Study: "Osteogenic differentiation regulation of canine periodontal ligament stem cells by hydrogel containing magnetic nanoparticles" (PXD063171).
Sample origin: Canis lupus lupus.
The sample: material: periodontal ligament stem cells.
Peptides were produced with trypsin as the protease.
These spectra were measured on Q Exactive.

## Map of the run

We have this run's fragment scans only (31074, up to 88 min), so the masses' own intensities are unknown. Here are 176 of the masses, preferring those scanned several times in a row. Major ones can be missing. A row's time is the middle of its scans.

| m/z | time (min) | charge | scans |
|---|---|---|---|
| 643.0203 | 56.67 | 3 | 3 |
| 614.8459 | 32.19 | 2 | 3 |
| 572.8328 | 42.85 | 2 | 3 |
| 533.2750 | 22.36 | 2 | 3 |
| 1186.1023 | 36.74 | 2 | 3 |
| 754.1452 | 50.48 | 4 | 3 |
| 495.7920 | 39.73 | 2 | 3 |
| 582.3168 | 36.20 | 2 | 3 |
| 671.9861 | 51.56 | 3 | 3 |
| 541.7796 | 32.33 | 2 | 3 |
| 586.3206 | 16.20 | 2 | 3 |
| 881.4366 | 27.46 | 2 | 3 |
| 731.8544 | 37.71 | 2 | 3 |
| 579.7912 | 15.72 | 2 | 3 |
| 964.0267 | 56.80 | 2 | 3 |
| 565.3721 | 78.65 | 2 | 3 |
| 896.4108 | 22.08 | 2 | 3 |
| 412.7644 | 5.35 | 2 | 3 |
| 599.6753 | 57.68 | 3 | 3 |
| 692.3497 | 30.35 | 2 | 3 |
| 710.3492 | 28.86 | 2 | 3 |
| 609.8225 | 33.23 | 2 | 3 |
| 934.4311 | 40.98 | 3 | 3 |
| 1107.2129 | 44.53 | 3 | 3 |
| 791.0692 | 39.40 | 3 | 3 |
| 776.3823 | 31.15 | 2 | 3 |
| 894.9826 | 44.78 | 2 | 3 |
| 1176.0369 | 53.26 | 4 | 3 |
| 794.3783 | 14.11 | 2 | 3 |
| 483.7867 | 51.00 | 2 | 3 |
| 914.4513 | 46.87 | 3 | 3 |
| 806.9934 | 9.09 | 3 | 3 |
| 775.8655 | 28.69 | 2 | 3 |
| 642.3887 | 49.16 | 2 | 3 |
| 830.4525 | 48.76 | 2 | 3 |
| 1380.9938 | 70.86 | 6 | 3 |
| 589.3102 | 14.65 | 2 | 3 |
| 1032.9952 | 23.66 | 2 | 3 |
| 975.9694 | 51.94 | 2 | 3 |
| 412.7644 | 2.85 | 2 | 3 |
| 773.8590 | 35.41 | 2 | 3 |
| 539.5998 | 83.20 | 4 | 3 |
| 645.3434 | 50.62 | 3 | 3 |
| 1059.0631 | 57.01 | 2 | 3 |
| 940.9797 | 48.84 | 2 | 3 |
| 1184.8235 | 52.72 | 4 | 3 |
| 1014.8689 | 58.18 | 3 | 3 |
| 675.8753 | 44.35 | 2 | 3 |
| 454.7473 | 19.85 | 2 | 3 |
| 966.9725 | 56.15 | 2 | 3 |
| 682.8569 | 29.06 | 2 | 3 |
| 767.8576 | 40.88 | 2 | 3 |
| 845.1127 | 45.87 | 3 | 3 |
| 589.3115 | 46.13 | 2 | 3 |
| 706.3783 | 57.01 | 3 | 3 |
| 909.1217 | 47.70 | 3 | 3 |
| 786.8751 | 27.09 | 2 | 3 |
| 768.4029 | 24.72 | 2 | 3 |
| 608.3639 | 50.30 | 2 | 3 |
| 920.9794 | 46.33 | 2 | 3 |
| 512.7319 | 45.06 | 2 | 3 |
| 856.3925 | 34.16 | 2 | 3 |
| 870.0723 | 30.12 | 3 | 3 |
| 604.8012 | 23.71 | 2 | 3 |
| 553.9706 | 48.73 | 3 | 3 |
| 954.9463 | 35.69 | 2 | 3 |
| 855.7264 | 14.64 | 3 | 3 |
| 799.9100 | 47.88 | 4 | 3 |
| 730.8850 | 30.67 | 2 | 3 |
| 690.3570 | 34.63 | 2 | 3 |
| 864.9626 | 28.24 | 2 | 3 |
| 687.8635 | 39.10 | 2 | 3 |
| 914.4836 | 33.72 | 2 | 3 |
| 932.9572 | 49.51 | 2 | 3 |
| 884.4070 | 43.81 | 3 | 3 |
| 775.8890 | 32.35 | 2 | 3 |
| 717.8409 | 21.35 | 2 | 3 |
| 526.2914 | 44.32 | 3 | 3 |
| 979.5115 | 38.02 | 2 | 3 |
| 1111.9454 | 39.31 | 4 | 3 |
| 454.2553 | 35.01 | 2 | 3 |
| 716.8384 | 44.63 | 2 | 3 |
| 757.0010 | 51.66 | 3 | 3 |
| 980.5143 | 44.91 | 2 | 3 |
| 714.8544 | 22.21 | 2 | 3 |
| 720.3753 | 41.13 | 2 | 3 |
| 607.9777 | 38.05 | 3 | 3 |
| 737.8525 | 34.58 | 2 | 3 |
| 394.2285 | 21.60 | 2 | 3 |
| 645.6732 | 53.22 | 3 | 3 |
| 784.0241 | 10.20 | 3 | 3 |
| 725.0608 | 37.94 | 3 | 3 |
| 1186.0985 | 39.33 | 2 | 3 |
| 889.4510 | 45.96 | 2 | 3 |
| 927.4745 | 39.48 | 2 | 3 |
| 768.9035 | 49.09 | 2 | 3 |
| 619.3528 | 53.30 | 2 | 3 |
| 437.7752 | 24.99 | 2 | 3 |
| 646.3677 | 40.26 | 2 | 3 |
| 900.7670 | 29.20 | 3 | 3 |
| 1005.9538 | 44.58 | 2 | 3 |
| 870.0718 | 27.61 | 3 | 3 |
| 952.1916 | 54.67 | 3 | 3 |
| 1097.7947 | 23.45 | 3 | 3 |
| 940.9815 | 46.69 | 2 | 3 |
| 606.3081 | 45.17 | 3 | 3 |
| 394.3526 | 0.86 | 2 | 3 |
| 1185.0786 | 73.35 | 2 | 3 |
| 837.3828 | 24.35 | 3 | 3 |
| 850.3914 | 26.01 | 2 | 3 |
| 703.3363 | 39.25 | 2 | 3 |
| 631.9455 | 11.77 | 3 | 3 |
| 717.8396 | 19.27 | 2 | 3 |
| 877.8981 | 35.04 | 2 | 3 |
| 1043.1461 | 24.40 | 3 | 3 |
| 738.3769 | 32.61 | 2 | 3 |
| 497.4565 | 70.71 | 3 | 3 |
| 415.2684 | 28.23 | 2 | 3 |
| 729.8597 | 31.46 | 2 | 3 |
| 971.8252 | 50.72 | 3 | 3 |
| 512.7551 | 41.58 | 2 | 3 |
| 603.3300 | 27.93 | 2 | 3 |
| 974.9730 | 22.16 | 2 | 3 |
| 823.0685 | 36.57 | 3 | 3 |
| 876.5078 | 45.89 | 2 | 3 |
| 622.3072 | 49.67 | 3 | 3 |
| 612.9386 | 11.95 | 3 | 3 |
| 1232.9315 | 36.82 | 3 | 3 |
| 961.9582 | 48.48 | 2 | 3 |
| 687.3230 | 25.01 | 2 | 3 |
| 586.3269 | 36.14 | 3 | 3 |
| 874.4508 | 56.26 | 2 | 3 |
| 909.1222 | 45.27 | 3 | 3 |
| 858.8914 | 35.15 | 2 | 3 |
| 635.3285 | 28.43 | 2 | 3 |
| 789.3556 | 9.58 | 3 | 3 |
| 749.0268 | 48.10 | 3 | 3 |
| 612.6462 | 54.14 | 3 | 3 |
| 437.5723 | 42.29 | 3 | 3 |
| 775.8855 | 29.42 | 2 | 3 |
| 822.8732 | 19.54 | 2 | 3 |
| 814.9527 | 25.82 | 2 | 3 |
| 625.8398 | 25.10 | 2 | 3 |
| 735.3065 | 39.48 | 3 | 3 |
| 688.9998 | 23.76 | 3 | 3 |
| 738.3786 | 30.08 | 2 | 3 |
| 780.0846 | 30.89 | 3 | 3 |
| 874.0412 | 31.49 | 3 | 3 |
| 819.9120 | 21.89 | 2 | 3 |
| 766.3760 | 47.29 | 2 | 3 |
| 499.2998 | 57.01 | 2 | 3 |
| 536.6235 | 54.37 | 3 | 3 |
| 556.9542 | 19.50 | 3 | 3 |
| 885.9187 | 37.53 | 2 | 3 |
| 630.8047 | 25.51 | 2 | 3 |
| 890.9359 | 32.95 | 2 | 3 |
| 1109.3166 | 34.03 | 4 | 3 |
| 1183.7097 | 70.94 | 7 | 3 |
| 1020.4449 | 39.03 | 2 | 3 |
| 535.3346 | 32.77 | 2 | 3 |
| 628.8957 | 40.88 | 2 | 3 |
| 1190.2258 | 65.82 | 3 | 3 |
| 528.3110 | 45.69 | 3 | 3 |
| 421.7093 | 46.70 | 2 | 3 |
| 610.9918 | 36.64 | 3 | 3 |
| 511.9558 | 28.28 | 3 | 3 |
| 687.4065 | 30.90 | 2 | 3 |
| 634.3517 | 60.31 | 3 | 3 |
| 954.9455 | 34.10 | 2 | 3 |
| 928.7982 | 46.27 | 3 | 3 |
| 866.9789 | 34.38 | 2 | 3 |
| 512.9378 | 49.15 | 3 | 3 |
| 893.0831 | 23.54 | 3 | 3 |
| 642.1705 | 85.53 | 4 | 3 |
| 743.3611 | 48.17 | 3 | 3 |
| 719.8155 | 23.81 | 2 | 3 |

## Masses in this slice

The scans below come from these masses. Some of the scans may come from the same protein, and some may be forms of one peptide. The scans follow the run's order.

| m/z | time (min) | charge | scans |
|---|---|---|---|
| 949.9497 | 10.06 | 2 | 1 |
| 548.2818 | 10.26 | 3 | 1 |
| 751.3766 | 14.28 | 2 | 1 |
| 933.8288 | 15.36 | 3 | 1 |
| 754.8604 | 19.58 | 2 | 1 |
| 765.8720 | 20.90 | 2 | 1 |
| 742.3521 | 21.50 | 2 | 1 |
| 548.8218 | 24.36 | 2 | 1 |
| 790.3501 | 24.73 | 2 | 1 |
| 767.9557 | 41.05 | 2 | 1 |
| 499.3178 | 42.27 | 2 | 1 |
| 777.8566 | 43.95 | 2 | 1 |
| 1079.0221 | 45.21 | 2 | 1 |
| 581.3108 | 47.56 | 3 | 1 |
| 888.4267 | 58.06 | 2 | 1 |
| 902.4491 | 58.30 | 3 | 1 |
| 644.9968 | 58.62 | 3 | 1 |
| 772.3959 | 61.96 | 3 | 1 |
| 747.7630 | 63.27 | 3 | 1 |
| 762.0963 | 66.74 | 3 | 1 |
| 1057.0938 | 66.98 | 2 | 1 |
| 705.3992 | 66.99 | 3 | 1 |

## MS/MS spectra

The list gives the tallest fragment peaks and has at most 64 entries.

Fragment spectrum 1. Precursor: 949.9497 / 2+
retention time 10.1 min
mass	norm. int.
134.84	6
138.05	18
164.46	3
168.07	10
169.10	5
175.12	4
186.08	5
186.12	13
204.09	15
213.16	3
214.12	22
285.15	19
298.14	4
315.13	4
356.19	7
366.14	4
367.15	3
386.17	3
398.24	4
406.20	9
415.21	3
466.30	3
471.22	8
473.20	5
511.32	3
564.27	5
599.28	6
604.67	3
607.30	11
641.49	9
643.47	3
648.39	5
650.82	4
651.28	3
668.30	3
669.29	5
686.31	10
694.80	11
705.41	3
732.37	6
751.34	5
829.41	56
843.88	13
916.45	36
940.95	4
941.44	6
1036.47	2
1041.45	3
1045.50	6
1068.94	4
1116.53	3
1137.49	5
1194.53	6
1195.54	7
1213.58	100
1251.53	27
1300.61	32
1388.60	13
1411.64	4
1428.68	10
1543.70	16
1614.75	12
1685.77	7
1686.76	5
What each peak is:
PA internal	169.10
y1	175.12
a2	186.12
b2	214.12
b3	285.15
PAE internal	298.14
ADQ internal	315.13
b4	356.19
AADQ internal	386.17
y4	406.20
b5	471.22
y6	564.27
b6	599.28
y13++	607.30
b7-H2O	668.30
b7-NH3	669.29
b7	686.31
y8	732.37
y9	829.41
y10	916.45
prec-H2O++	940.95
prec-NH3++	941.44
y11	1045.50
y12	1116.53
y13	1213.58
y14	1300.61
y15-NH3	1411.64
y15	1428.68
y16	1543.70
y17	1614.75
y18	1685.77
Best match: NVAADQSPAESPPASASGSR
Estimated probability: 0.99

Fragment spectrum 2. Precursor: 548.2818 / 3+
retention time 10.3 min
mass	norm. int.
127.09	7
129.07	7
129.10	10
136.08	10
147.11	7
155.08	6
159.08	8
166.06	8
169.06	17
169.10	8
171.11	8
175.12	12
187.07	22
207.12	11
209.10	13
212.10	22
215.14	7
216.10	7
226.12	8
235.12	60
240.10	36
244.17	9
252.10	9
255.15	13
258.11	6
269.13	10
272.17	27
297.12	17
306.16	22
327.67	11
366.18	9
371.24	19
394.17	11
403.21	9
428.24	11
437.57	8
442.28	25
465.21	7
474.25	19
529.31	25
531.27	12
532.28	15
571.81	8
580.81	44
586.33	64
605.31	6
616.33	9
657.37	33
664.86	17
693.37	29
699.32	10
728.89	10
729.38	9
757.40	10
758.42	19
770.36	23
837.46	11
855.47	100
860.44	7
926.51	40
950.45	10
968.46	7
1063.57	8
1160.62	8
What each peak is:
GP-CO internal	127.09
GA internal	129.07
GP internal	155.08
a2	159.08
b2-H2O	169.06
PA internal	169.10
AV internal	171.11
y1	175.12
b2	187.07
PH-CO internal	207.12
HA internal	209.10
AGS internal	216.10
AGP internal	226.12
PH internal	235.12
b3-H2O	240.10
y2-NH3	255.15
b3	258.11
y2	272.17
b4-H2O	297.12
APH internal	306.16
y3	371.24
b5-H2O	394.17
PAPH internal	403.21
y9++	428.24
y4	442.28
b6-H2O	465.21
PAPHA internal	474.25
y5	529.31
y11++	532.28
y12-H2O++	571.81
y12++	580.81
y6	586.33
y13++	616.33
y7	657.37
y14++	664.86
y15++	693.37
b8-H2O	699.32
y16++	728.89
y17++	757.40
y8	758.42
b9-H2O	770.36
y9-H2O	837.46
y9	855.47
y10	926.51
b11-H2O	968.46
y11	1063.57
y12	1160.62
Best match: EGAGPAPHAPTAGSAVPR
Estimated probability: 0.99

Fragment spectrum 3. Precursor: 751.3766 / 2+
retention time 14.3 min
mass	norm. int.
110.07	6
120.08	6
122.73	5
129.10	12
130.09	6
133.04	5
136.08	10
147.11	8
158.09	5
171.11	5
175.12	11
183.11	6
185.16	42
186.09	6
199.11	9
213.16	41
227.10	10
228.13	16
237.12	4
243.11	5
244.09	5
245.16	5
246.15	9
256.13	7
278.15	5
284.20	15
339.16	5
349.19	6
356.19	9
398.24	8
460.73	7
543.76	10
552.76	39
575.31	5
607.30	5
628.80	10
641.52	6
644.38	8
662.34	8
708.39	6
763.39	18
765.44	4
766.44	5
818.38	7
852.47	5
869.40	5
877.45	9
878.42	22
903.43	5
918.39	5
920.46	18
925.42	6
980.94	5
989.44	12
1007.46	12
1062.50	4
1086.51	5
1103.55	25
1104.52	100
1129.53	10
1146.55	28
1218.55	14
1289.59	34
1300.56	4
What each peak is:
y1-NH3	158.09
VA internal	171.11
y1	175.12
a2	185.16
AN internal	186.09
PE-CO internal	199.11
b2	213.16
PE internal	227.10
y2	246.15
b3	284.20
b4	398.24
y10-H2O++	543.76
y10++	552.76
y5	575.31
y6	662.34
y7	763.39
y8	878.42
y9-H2O	989.44
y9	1007.46
y10-H2O	1086.51
y10	1104.52
y11	1218.55
y12	1289.59
Best match: IVANPEDTSSLEAR
Estimated probability: 0.99

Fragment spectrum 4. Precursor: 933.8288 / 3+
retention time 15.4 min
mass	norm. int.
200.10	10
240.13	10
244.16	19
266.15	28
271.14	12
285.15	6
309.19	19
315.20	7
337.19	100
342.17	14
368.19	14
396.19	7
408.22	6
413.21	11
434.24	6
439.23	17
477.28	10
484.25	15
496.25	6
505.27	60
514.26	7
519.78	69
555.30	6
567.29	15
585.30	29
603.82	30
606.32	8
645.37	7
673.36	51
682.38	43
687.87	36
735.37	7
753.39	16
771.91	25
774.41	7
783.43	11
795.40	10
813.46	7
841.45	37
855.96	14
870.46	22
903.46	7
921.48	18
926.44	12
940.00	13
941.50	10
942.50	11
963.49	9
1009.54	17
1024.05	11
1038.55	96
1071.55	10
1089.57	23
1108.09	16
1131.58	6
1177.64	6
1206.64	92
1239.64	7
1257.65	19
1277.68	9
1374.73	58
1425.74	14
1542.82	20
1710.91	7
What each peak is:
b2	200.10
APA internal	240.13
y2	244.16
PAP internal	266.15
b3	271.14
AAAA internal	285.15
y3	315.20
PAPA internal	337.19
b4	342.17
PAAQ internal	368.19
b5-NH3	396.19
b5	413.21
PAPAP internal	434.24
PAAQA internal	439.23
b6	484.25
PAPAPA internal	505.27
y11++	519.78
y12++	555.30
b7-H2O	567.29
b7	585.30
y13++	603.82
y7	682.38
y15++	687.87
b9-H2O	735.37
b9	753.39
y17++	771.91
y8	783.43
y19++	855.96
y9	870.46
b11-H2O	903.46
b11	921.48
y21++	940.00
y10	941.50
y10 iso1	942.50
y23++	1024.05
y11	1038.55
b13-H2O	1071.55
b13	1089.57
y25++	1108.09
y13	1206.64
b15-H2O	1239.64
b15	1257.65
y14	1277.68
y15	1374.73
b17	1425.74
y17	1542.82
y19	1710.91
Best match: AQAAAATPAPAPAPAPAPAPAPASTPAAQAPK
Estimated probability: 0.99

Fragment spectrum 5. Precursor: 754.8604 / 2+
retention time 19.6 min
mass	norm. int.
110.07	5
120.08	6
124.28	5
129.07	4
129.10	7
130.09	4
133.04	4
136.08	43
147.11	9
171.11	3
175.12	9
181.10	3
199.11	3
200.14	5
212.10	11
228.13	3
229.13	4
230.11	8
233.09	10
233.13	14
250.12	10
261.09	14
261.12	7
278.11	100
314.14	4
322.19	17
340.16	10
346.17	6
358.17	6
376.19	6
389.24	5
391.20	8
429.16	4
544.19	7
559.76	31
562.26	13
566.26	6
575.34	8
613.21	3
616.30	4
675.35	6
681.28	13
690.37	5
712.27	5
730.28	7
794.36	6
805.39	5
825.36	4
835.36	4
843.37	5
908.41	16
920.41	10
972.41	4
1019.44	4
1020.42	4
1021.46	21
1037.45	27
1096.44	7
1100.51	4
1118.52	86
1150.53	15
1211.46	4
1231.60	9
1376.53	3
What each peak is:
y1-H2O	129.10
y1-NH3	130.09
imm. Y	136.08
y1	147.11
PT-CO internal	171.11
PT-H2O internal	181.10
PT internal	199.11
NL-CO internal	200.14
NL internal	228.13
a2	250.12
b2-NH3	261.09
b2	278.11
PTD internal	314.14
y3	389.24
b3	391.20
PTDD internal	429.16
PTDDD internal	544.19
y10++	559.76
y5	575.34
y11++	616.30
y6	690.37
y7	805.39
y8	920.41
y9	1021.46
y10-H2O	1100.51
y10	1118.52
y11	1231.60
Best match: YNLPTDDDSVLEK
Estimated probability: 0.99

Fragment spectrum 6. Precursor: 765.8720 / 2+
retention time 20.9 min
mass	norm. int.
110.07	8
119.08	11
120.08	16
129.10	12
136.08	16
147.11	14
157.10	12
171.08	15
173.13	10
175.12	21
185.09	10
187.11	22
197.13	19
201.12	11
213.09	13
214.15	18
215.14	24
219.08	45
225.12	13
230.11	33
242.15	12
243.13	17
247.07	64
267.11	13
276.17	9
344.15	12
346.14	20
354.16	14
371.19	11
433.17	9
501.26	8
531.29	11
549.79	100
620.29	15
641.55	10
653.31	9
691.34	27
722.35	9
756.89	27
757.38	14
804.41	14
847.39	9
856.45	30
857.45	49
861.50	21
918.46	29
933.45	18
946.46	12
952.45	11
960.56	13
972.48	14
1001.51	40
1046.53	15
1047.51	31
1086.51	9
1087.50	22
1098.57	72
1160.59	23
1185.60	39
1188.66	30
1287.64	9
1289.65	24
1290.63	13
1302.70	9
What each peak is:
y1-H2O	129.10
y1	147.11
a2	219.08
b2	247.07
b3	346.14
b4	433.17
y9++	501.26
y10++	549.79
y9	1001.51
y10	1098.57
y11	1185.60
Best match: DMVSPPETEVALDK
Estimated probability: 0.90
Probably co-isolated: QLELENLASQETR, charge 2, m/z 765.89; its peaks: y1 175.12, b2 242.15, y2 276.17, b3 371.19, y5 620.29, y6 691.34, y7 804.41, y8 918.46, y9 1047.51, y10 1160.59

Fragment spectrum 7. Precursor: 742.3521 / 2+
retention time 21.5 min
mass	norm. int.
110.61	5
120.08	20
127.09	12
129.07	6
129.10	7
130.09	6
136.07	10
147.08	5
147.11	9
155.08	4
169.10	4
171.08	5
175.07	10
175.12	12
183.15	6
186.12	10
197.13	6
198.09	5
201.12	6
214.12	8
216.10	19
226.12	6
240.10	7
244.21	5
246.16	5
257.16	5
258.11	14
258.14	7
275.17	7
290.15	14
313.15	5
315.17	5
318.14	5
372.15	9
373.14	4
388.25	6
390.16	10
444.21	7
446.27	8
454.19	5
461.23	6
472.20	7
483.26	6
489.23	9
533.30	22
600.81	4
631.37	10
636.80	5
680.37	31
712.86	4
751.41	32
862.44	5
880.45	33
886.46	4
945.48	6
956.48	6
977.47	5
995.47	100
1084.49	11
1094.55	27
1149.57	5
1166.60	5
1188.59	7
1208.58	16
What each peak is:
imm. F	120.08
a2	147.08
b2	175.07
y1	175.12
NV-CO internal	186.12
TN-H2O internal	198.09
SL internal	201.12
NV internal	214.12
TN internal	216.10
y2	246.16
b3-H2O	258.11
TNV internal	315.17
b4-H2O	372.15
b4	390.16
y4	446.27
a5	461.23
b5-NH3	472.20
b5	489.23
y5	533.30
y6	680.37
y7	751.41
y8-H2O	862.44
y8	880.45
y9-H2O	977.47
y9	995.47
y10	1094.55
y11	1208.58
Best match: SSTNVDEAFSSLAR
Estimated probability: 0.99

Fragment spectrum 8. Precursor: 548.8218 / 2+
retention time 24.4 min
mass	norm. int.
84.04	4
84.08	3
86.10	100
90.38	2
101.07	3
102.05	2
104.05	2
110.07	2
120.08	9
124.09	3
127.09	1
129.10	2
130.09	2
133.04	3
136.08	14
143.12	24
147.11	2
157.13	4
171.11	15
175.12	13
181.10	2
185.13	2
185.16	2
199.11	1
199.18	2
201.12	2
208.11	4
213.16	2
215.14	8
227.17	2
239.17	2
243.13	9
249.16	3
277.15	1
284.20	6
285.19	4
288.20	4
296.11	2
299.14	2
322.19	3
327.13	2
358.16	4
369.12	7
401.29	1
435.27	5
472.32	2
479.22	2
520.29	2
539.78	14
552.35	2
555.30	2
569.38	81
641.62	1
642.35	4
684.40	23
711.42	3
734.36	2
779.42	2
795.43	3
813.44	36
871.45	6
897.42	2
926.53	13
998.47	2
What each peak is:
imm. E-H2O	84.04
imm. L/I	86.10
imm. E	102.05
a2	143.12
AL-CO internal	157.13
b2	171.11
y1	175.12
AL internal	185.13
LI-CO internal	199.18
IE-CO internal	215.14
LI internal	227.17
IE internal	243.13
b3	284.20
y5++	285.19
y2	288.20
IED internal	358.16
y3	401.29
y4	472.32
y5-NH3	552.35
y5	569.38
y6	684.40
y7-H2O	795.43
y7	813.44
y8	926.53
Best match: GLIEDPALIR
Estimated probability: 0.99

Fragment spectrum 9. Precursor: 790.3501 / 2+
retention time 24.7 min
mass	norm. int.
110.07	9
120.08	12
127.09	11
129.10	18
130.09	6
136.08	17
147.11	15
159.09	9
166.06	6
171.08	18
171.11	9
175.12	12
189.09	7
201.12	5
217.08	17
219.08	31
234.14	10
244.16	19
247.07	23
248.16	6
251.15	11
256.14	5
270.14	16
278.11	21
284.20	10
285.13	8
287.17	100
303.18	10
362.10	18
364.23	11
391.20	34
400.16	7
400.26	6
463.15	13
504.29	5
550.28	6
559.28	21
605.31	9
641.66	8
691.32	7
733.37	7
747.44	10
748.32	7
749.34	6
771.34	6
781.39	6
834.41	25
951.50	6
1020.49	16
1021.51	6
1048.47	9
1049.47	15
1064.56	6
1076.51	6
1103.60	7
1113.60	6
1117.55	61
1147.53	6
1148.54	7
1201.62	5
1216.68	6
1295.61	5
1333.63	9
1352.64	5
What each peak is:
y1-H2O	129.10
y1-NH3	130.09
y1	147.11
imm. W	159.09
a2	219.08
y2	234.14
b2	247.07
b3	362.10
b4	463.15
y9-H2O++	550.28
y9++	559.28
y5	605.31
y6	733.37
y7	834.41
y8	1020.49
y9	1117.55
y11	1333.63
Best match: DMDTPWTQEEISK
Estimated probability: 0.99

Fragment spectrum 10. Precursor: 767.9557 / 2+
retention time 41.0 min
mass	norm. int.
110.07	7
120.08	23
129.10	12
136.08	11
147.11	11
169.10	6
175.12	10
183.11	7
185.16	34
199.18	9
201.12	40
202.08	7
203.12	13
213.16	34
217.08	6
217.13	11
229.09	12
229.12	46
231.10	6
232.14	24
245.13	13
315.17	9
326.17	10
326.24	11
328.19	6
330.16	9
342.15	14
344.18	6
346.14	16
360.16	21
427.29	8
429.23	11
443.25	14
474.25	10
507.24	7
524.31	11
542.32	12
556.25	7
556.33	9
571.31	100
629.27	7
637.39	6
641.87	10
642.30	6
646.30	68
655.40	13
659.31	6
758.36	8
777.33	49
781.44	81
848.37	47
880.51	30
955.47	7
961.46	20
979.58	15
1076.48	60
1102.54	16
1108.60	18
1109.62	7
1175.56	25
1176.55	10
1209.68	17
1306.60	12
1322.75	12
What each peak is:
y1-H2O	129.10
y1	147.11
a2	185.16
b2	213.16
LTE-H2O internal	326.17
b3	326.24
EVV internal	328.19
TEV internal	330.16
LTE internal	344.18
b4	427.29
TEVV internal	429.23
LTEV internal	443.25
y4	474.25
b5	556.33
y5	571.31
b6-H2O	637.39
b6	655.40
y7	781.44
y8	880.51
y9	979.58
y11	1209.68
y12	1322.75
Best match: VILTEVVPLPPETK
Estimated probability: 0.99
Probably co-isolated: EVMVDLAMPMADGR, charge 2, m/z 767.86; its peaks: y1 175.12, b2 229.12, y2 232.14, b3 360.16, y6 646.30, y7 777.33, y8 848.37, y9 961.46, y10 1076.48, y11 1175.56, y12 1306.60

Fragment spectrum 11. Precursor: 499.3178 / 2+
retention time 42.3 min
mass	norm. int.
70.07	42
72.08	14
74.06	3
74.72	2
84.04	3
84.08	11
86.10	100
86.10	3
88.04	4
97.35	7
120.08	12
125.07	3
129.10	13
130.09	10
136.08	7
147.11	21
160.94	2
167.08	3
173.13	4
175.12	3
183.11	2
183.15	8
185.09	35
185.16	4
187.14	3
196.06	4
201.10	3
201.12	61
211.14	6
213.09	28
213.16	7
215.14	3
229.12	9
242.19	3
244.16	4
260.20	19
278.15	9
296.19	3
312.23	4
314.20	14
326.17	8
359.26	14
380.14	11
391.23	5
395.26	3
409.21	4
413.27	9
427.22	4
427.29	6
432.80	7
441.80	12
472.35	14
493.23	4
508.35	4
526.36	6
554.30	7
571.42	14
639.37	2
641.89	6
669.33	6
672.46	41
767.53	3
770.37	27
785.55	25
What each peak is:
imm. P	70.07
imm. V	72.08
imm. T	74.06
imm. K-NH3	84.08
imm. L/I	86.10
a1	88.04
y1-H2O	129.10
y1-NH3	130.09
y1	147.11
TV-CO internal	173.13
TV-H2O internal	183.11
PL-CO internal	183.15
a2	185.09
VL-CO internal	185.16
LT-CO internal	187.14
TV internal	201.12
PL internal	211.14
b2	213.09
VL internal	213.16
LT internal	215.14
y2-H2O	242.19
y2	260.20
LTV-H2O internal	296.19
VLV internal	312.23
LTV internal	314.20
b3	326.17
y3	359.26
b4-H2O	409.21
TVLV internal	413.27
b4	427.22
LTVL internal	427.29
y8-H2O++	432.80
y8++	441.80
y4	472.35
y5	571.42
b6	639.37
y6	672.46
y7	785.55
Best match: DPLTVLVLK
Estimated probability: 0.99

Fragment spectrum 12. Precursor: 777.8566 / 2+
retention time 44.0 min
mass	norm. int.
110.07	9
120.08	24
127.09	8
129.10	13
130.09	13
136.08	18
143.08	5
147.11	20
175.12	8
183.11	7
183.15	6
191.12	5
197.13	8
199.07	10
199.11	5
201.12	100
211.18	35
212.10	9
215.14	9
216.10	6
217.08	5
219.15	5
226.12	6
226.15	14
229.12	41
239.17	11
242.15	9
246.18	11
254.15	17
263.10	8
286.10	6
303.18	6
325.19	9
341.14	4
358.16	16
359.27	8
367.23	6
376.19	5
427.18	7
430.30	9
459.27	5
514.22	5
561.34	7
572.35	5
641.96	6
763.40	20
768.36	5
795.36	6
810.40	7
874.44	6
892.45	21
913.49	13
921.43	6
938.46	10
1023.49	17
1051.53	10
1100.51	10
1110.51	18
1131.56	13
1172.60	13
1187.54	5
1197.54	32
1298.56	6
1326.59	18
What each peak is:
y1-H2O	129.10
y1-NH3	130.09
y1	147.11
ES-H2O internal	199.07
a2	201.12
ES internal	217.08
b2	229.12
y2	246.18
b3	358.16
y3	359.27
b4-H2O	427.18
y4	430.30
b5-H2O	514.22
y5	561.34
y7	763.40
y8-H2O	874.44
y8	892.45
y9	1023.49
y10	1110.51
y11	1197.54
y12	1326.59
Best match: DIESSMESDMALVK
Estimated probability: 0.99

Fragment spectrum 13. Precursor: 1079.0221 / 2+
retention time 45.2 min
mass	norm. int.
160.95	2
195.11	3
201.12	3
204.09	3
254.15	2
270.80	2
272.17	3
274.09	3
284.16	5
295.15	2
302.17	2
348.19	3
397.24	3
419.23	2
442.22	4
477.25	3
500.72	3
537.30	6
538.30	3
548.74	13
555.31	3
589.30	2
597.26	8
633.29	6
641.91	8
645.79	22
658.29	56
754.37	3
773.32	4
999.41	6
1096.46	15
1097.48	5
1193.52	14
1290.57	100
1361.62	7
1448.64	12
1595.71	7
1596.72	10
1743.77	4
What each peak is:
PP internal	195.11
SL internal	201.12
y2	272.17
b3-H2O	284.16
b3	302.17
SLF internal	348.19
b4-H2O	397.24
y9++	548.74
y10++	597.26
PPPPED internal	633.29
y11++	645.79
y5	658.29
y6	773.32
y8	999.41
y9	1096.46
y10	1193.52
y11	1290.57
y12	1361.62
y13	1448.64
y14	1595.71
y14 iso1	1596.72
Best match: LTSLFFSAPPPPEDPEC[+57.0215]PR
Estimated probability: 0.99

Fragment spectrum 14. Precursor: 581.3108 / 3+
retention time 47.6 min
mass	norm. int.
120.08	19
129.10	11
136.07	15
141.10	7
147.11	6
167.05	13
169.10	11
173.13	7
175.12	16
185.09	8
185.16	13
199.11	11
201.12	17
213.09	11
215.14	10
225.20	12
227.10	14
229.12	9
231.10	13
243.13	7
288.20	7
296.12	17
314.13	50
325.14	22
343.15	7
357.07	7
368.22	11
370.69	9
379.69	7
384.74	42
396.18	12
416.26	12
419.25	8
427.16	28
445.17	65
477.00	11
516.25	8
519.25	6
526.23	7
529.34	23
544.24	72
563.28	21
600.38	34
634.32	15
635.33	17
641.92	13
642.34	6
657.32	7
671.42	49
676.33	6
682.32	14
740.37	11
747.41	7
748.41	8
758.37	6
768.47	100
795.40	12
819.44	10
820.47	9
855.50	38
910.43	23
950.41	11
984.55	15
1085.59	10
What each peak is:
PA-CO internal	141.10
PA internal	169.10
y1	175.12
SP internal	185.09
a2	199.11
TE-H2O internal	213.09
IT internal	215.14
b2	227.10
TE internal	231.10
y2	288.20
b3-H2O	296.12
b3	314.13
y7++	384.74
y3	416.26
y8-H2O++	419.25
b4-H2O	427.16
b4	445.17
a5	516.25
b5-H2O	526.23
y4	529.34
b5	544.24
y5	600.38
y6	671.42
b7-H2O	740.37
b7	758.37
y7	768.47
y8	855.50
y9	984.55
y10	1085.59
Best match: [+26.0157]-EASMVITESPAALQLR
Estimated probability: 0.90

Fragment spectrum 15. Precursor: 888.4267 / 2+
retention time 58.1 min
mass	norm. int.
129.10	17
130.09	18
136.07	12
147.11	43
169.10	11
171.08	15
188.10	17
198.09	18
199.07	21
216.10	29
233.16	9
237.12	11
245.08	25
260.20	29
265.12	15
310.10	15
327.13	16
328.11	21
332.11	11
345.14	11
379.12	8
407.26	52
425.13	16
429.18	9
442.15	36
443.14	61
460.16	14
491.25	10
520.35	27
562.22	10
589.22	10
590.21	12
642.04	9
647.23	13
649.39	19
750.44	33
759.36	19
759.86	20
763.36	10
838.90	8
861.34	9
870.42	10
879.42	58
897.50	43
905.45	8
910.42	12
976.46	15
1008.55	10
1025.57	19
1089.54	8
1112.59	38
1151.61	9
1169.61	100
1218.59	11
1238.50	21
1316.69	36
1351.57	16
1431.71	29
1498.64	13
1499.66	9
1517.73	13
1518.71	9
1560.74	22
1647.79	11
What each peak is:
y1-H2O	129.10
y1-NH3	130.09
y1	147.11
a2	188.10
b2-H2O	198.09
b2-NH3	199.07
b2	216.10
ED internal	245.08
y2	260.20
b3-H2O	327.13
b3-NH3	328.11
SED internal	332.11
b3	345.14
y3	407.26
b4-H2O	442.15
b4-NH3	443.14
b4	460.16
FTEI internal	491.25
y4	520.35
b5-H2O	589.22
b5-NH3	590.21
b6-NH3	647.23
y5	649.39
y6	750.44
b8-H2O	861.34
prec-H2O++	879.42
y7	897.50
y8-NH3	1008.55
y8	1025.57
y9	1112.59
y10-H2O	1151.61
y10	1169.61
b11-H2O	1238.50
y11	1316.69
b12-H2O	1351.57
y12	1431.71
b13-H2O	1498.64
y13	1560.74
y14	1647.79
Best match: QSEDFGSQFTEIFIK
Estimated probability: 0.99

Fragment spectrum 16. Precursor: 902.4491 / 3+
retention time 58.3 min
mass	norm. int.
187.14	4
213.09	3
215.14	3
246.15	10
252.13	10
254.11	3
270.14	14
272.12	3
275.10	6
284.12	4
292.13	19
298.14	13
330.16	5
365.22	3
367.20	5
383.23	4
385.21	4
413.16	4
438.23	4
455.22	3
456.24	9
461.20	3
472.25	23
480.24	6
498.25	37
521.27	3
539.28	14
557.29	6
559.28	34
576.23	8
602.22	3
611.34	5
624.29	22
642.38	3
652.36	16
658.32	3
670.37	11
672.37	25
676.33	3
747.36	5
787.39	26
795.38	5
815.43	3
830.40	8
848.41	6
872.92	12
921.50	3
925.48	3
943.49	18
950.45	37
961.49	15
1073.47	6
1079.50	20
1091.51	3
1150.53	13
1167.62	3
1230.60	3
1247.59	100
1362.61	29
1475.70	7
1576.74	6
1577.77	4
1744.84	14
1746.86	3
What each peak is:
TL-CO internal	187.14
DP internal	213.09
TL internal	215.14
y2	246.15
PAT-H2O internal	252.13
PSS-H2O internal	254.11
PAT internal	270.14
PSS internal	272.12
b2-NH3	275.10
DPA internal	284.12
b2	292.13
PAE internal	298.14
TLD internal	330.16
ATLP internal	383.23
DPAE internal	413.16
y4-NH3	455.22
PSSLA internal	456.24
PAEY internal	461.20
y4	472.25
PATLD internal	498.25
PSSLAT internal	557.29
y5	559.28
PAEYD internal	576.23
y11++	624.29
b6-H2O	658.32
y6	672.37
b6	676.33
b7	747.36
y7	787.39
b8-H2O	830.40
b8	848.41
y16++	872.92
b9-H2O	943.49
y8	950.45
b9	961.49
y9	1079.50
y10	1150.53
y11	1247.59
y12	1362.61
y13	1475.70
y14	1576.74
y16	1744.84
Best match: YQPSSLATLPATLDPAEYDISPEAR
Estimated probability: 0.99

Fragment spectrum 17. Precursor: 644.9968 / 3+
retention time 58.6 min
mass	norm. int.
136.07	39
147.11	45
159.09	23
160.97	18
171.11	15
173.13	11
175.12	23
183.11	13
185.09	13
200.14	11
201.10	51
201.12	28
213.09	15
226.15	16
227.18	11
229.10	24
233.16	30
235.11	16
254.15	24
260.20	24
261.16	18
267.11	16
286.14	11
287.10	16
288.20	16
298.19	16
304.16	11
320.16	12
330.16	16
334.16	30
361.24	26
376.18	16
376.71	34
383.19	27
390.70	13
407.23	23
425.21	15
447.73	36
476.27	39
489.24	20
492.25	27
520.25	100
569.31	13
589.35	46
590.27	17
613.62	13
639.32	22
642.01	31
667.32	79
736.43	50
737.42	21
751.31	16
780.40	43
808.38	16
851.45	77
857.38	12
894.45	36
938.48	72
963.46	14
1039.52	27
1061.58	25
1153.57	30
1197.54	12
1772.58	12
What each peak is:
y1	147.11
a2	226.15
FL-CO internal	233.16
b2	254.15
y2	260.20
FL internal	261.16
EH internal	267.11
LDT internal	330.16
b5++	334.16
y3	361.24
DFL internal	376.18
b3	383.19
b6++	390.70
b7++	447.73
y4	476.27
b8-H2O++	489.24
a4	492.25
b4	520.25
y5	589.35
b10-H2O++	590.27
prec-NH3+++	639.32
b5	667.32
y6	736.43
b6	780.40
y7	851.45
b7	894.45
y8	938.48
y9	1039.52
y10	1153.57
b10	1197.54
Best match: [+26.0157]-LNEHFLNTSDFLDTIK
Estimated probability: 0.85

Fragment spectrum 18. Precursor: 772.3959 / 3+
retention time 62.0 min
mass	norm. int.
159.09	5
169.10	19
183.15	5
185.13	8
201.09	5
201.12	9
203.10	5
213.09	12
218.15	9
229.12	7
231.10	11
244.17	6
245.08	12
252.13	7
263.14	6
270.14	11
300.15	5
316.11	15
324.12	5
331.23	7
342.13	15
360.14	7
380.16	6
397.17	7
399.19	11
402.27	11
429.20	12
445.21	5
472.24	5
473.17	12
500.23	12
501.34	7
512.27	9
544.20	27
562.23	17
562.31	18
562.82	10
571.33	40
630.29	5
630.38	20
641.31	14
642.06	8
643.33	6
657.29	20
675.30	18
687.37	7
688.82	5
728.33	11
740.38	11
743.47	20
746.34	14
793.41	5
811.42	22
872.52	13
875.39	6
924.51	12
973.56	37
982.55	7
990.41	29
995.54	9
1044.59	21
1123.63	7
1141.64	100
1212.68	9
What each peak is:
AP internal	169.10
AL internal	185.13
AE internal	201.09
y2-NH3	201.12
a2	203.10
b2-H2O	213.09
y2	218.15
DL internal	229.12
b2	231.10
ED internal	245.08
PAT-H2O internal	252.13
PAT internal	270.14
DLA internal	300.15
AED internal	316.11
y3	331.23
b3-H2O	342.13
b3	360.14
PATE internal	399.19
y4	402.27
LAED internal	429.20
EMAL internal	445.21
b4-H2O	473.17
y5	501.34
PATEI internal	512.27
b5-H2O	544.20
y11-NH3++	562.82
y11++	571.33
y6	630.38
PATEIE internal	641.31
b6-H2O	657.29
b6	675.30
b7-H2O	728.33
y7	743.47
b7	746.34
y8	872.52
b8	875.39
y9	973.56
b9	990.41
y10	1044.59
y11-H2O	1123.63
y11	1141.64
y12	1212.68
Best match: ETEMALAEDLAPATEIEVALAK
Estimated probability: 0.99

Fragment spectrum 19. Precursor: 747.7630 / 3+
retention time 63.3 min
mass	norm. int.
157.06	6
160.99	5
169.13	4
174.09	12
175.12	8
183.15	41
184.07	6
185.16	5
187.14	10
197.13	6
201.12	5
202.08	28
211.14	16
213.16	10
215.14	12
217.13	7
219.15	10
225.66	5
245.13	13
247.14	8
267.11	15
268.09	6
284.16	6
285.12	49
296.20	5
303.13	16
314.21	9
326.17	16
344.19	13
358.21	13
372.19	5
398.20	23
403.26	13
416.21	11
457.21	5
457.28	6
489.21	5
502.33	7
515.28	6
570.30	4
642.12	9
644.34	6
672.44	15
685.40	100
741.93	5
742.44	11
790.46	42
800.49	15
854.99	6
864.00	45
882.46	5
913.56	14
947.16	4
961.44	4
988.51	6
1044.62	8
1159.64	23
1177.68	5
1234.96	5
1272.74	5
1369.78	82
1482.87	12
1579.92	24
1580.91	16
What each peak is:
a2	174.09
PL-CO internal	183.15
b2-H2O	184.07
IV-CO internal	185.16
TI-CO internal	187.14
TI-H2O internal	197.13
b2	202.08
PL internal	211.14
IV internal	213.16
TI internal	215.14
FP-CO internal	217.13
VF-CO internal	219.15
FP internal	245.13
VF internal	247.14
b3-H2O	285.12
TIV-H2O internal	296.20
b3	303.13
TIV internal	314.21
PID internal	326.17
VFP internal	344.19
FPL internal	358.21
b4-H2O	398.20
y4	403.26
b4	416.21
PIDM internal	457.21
y5	502.33
b5	515.28
PIDML internal	570.30
b6-H2O	644.34
y7	672.44
y13++	685.40
y14++	741.93
y15++	790.46
y8	800.49
y16-H2O++	854.99
y16++	864.00
y10	1044.62
y11	1159.64
y12	1272.74
y13	1369.78
y14	1482.87
y15	1579.92
Best match: NSTIVFPLPIDMLQGIVGAKK
Estimated probability: 0.99

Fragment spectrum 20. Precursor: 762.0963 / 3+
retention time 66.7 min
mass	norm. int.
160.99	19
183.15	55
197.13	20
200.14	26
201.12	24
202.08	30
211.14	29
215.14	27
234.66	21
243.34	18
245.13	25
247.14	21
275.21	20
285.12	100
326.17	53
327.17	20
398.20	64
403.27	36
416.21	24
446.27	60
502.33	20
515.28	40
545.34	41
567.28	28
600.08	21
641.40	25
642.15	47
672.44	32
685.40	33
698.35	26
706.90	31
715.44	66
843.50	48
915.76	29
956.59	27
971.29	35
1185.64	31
What each peak is:
PL-CO internal	183.15
TI-H2O internal	197.13
b2	202.08
PL internal	211.14
TI internal	215.14
FP internal	245.13
VF internal	247.14
b3-H2O	285.12
PID internal	326.17
b4-H2O	398.20
b4	416.21
y4	446.27
b5	515.28
y5	545.34
y6-NH3	641.40
y13++	706.90
y7	715.44
y8	843.50
y9	956.59
y11-NH3	1185.64
Best match: NSTIVFPLPIDMLQGIVGAK[+43.0058]K
Estimated probability: 0.30
Competing matches: NSTIVFPLPIDMLQGIVGAKK[+43.0058] (0.05)
The doubt is over which residue is modified.

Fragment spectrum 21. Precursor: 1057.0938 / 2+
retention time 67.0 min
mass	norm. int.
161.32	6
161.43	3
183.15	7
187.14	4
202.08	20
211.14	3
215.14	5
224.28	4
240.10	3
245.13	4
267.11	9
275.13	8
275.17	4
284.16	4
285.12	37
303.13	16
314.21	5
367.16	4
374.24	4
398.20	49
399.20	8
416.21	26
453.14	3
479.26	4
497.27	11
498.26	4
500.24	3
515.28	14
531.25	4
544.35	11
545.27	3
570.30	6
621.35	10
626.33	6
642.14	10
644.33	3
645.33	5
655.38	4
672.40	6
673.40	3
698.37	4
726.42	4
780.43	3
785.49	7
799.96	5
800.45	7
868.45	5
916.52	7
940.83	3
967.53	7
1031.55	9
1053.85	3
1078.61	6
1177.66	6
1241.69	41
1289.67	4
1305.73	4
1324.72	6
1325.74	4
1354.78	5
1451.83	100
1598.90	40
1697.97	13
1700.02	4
Against scan 19, the neutral mass is about 128.09 Da lighter. The peaks in common include scan 19's b2, b3, b4 and b5. Moved by the same mass: that scan's y4 to 275.17 (y3 here), y5 to 374.24 (y4 here), y7 to 544.35 (y6 here), y8 to 672.40 (y7 here), y10 to 916.52 (y9 here).
What each peak is:
PL-CO internal	183.15
TI-CO internal	187.14
b2	202.08
PL internal	211.14
TI internal	215.14
FP internal	245.13
a3	275.13
y3	275.17
b3-H2O	285.12
b3	303.13
TIV internal	314.21
y4	374.24
b4-H2O	398.20
b4-NH3	399.20
b4	416.21
b5-H2O	497.27
b5-NH3	498.26
b5	515.28
y6	544.35
PIDML internal	570.30
y12++	621.35
b6-H2O	644.33
b6-NH3	645.33
y7-NH3	655.38
y7	672.40
y14++	726.42
y8	785.49
y15++	799.96
y15++ iso1	800.45
y9	916.52
y10	1031.55
y12	1241.69
y13	1354.78
y14	1451.83
y15	1598.90
y16	1697.97
Best match: NSTIVFPLPIDMLQGIVGAK
Estimated probability: 0.99

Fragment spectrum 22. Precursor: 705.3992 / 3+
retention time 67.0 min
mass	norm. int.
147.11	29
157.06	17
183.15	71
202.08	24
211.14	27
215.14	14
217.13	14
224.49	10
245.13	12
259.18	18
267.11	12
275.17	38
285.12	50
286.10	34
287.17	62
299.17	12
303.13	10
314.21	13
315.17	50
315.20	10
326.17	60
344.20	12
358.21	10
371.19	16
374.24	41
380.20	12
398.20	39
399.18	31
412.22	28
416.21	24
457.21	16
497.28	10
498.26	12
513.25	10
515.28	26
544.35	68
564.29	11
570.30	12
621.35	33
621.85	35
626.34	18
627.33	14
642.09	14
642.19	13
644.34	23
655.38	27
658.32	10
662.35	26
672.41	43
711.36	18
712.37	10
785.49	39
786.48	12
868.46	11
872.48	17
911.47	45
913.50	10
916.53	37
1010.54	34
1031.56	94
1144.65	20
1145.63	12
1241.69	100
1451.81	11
What each peak is:
y1	147.11
PL-CO internal	183.15
b2	202.08
PL internal	211.14
TI internal	215.14
FP-CO internal	217.13
FP internal	245.13
y3	275.17
b3-H2O	285.12
b3-NH3	286.10
LQG internal	299.17
b3	303.13
TIV internal	314.21
PID internal	326.17
VFP internal	344.20
FPL internal	358.21
y4	374.24
b4-H2O	398.20
b4-NH3	399.18
b4	416.21
PIDM internal	457.21
b5-H2O	497.28
b5-NH3	498.26
b5	515.28
y6	544.35
PIDML internal	570.30
y12++	621.35
y12++ iso1	621.85
b6-H2O	644.34
y7-NH3	655.38
b6	662.35
y7	672.41
y8	785.49
b8	872.48
y9	916.53
y10	1031.56
y11	1144.65
y12	1241.69
y14	1451.81
Best match: NSTIVFPLPIDMLQGIVGAK picked at isotope +1
Estimated probability: 0.99

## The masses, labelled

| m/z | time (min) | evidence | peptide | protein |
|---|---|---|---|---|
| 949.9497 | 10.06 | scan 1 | NVAADQSPAESPPASASGSR | Family with sequence similarity 114 member A1 (A0A8C0M962) |
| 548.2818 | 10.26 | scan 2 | EGAGPAPHAPTAGSAVPR | Myeloid cell nuclear differentiation antigen (A0A8C0N4Y7) |
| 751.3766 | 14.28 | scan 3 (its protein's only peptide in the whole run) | IVANPEDTSSLEAR | Small ribosomal subunit protein uS15m (A0A8C0RZ67) (rests on one peptide) |
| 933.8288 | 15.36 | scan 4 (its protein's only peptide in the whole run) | AQAAAATPAPAPAPAPAPAPAPASTPAAQAPK | RPL29 (rests on one peptide) |
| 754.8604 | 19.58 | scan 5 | YNLPTDDDSVLEK | MAP4 |
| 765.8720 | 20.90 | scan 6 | DMVSPPETEVALDK | MAP4 |
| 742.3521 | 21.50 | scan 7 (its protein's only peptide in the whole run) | SSTNVDEAFSSLAR | RAB13 (rests on one peptide) |
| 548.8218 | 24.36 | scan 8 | GLIEDPALIR | NDUFB4 |
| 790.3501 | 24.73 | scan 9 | DMDTPWTQEEISK | MAP4 |
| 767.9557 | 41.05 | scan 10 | VILTEVVPLPPETK | MAP4 |
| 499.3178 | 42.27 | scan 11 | DPLTVLVLK | Myeloid cell nuclear differentiation antigen (A0A8C0N4Y7) |
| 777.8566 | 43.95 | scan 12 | DIESSMESDMALVK | MAP4 |
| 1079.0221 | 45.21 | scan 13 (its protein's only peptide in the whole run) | LTSLFFSAPPPPEDPEC[+57.0215]PR | TP53INP2 (rests on one peptide) |
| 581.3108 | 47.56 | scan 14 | [+26.0157]-EASMVITESPAALQLR | Band 7 domain-containing protein (A0A8C0YXF4) |
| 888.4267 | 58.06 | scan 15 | QSEDFGSQFTEIFIK | USO1 |
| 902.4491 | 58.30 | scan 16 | YQPSSLATLPATLDPAEYDISPEAR | NDUFB4 |
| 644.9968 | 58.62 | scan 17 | [+26.0157]-LNEHFLNTSDFLDTIK | IDH2 |
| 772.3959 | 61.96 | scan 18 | ETEMALAEDLAPATEIEVALAK | MAP4 |
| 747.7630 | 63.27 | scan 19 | NSTIVFPLPIDMLQGIVGAKK | Band 7 domain-containing protein (A0A8C0YXF4) |
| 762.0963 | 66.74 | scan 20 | NSTIVFPLPIDMLQGIVGAK[+43.0058]K (only a guess) | Band 7 domain-containing protein (A0A8C0YXF4), if the peptide is right |
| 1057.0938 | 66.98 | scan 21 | NSTIVFPLPIDMLQGIVGAK | Band 7 domain-containing protein (A0A8C0YXF4) |
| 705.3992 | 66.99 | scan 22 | NSTIVFPLPIDMLQGIVGAK picked at isotope +1 | Band 7 domain-containing protein (A0A8C0YXF4) |

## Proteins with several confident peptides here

- Scans 2 and 11: 2 peptides of Myeloid cell nuclear differentiation antigen (A0A8C0N4Y7). These scans cover residues 291-308 and 397-405 of its 625 residues.
- Scans 5, 6, 9, 10, 12 and 18: 6 peptides of Microtubule-associated protein (MAP4, A0A8C0P3H4). These scans cover residues 373-394, 409-422, 550-563, 611-624, 689-701 and 733-745 of its 2363 residues.
- Scans 8 and 16: 2 peptides of NADH dehydrogenase [ubiquinone] 1 beta subcomplex subunit 4 (NDUFB4, A0A8C0Z2F3). These scans cover residues 6-30 and 58-67 of its 128 residues.
- Scans 14, 19, 21 and 22: 3 peptides of Band 7 domain-containing protein (A0A8C0YXF4). These scans cover residues 549-564 and 577-597 of its 597 residues. Scan 20 may belong here too.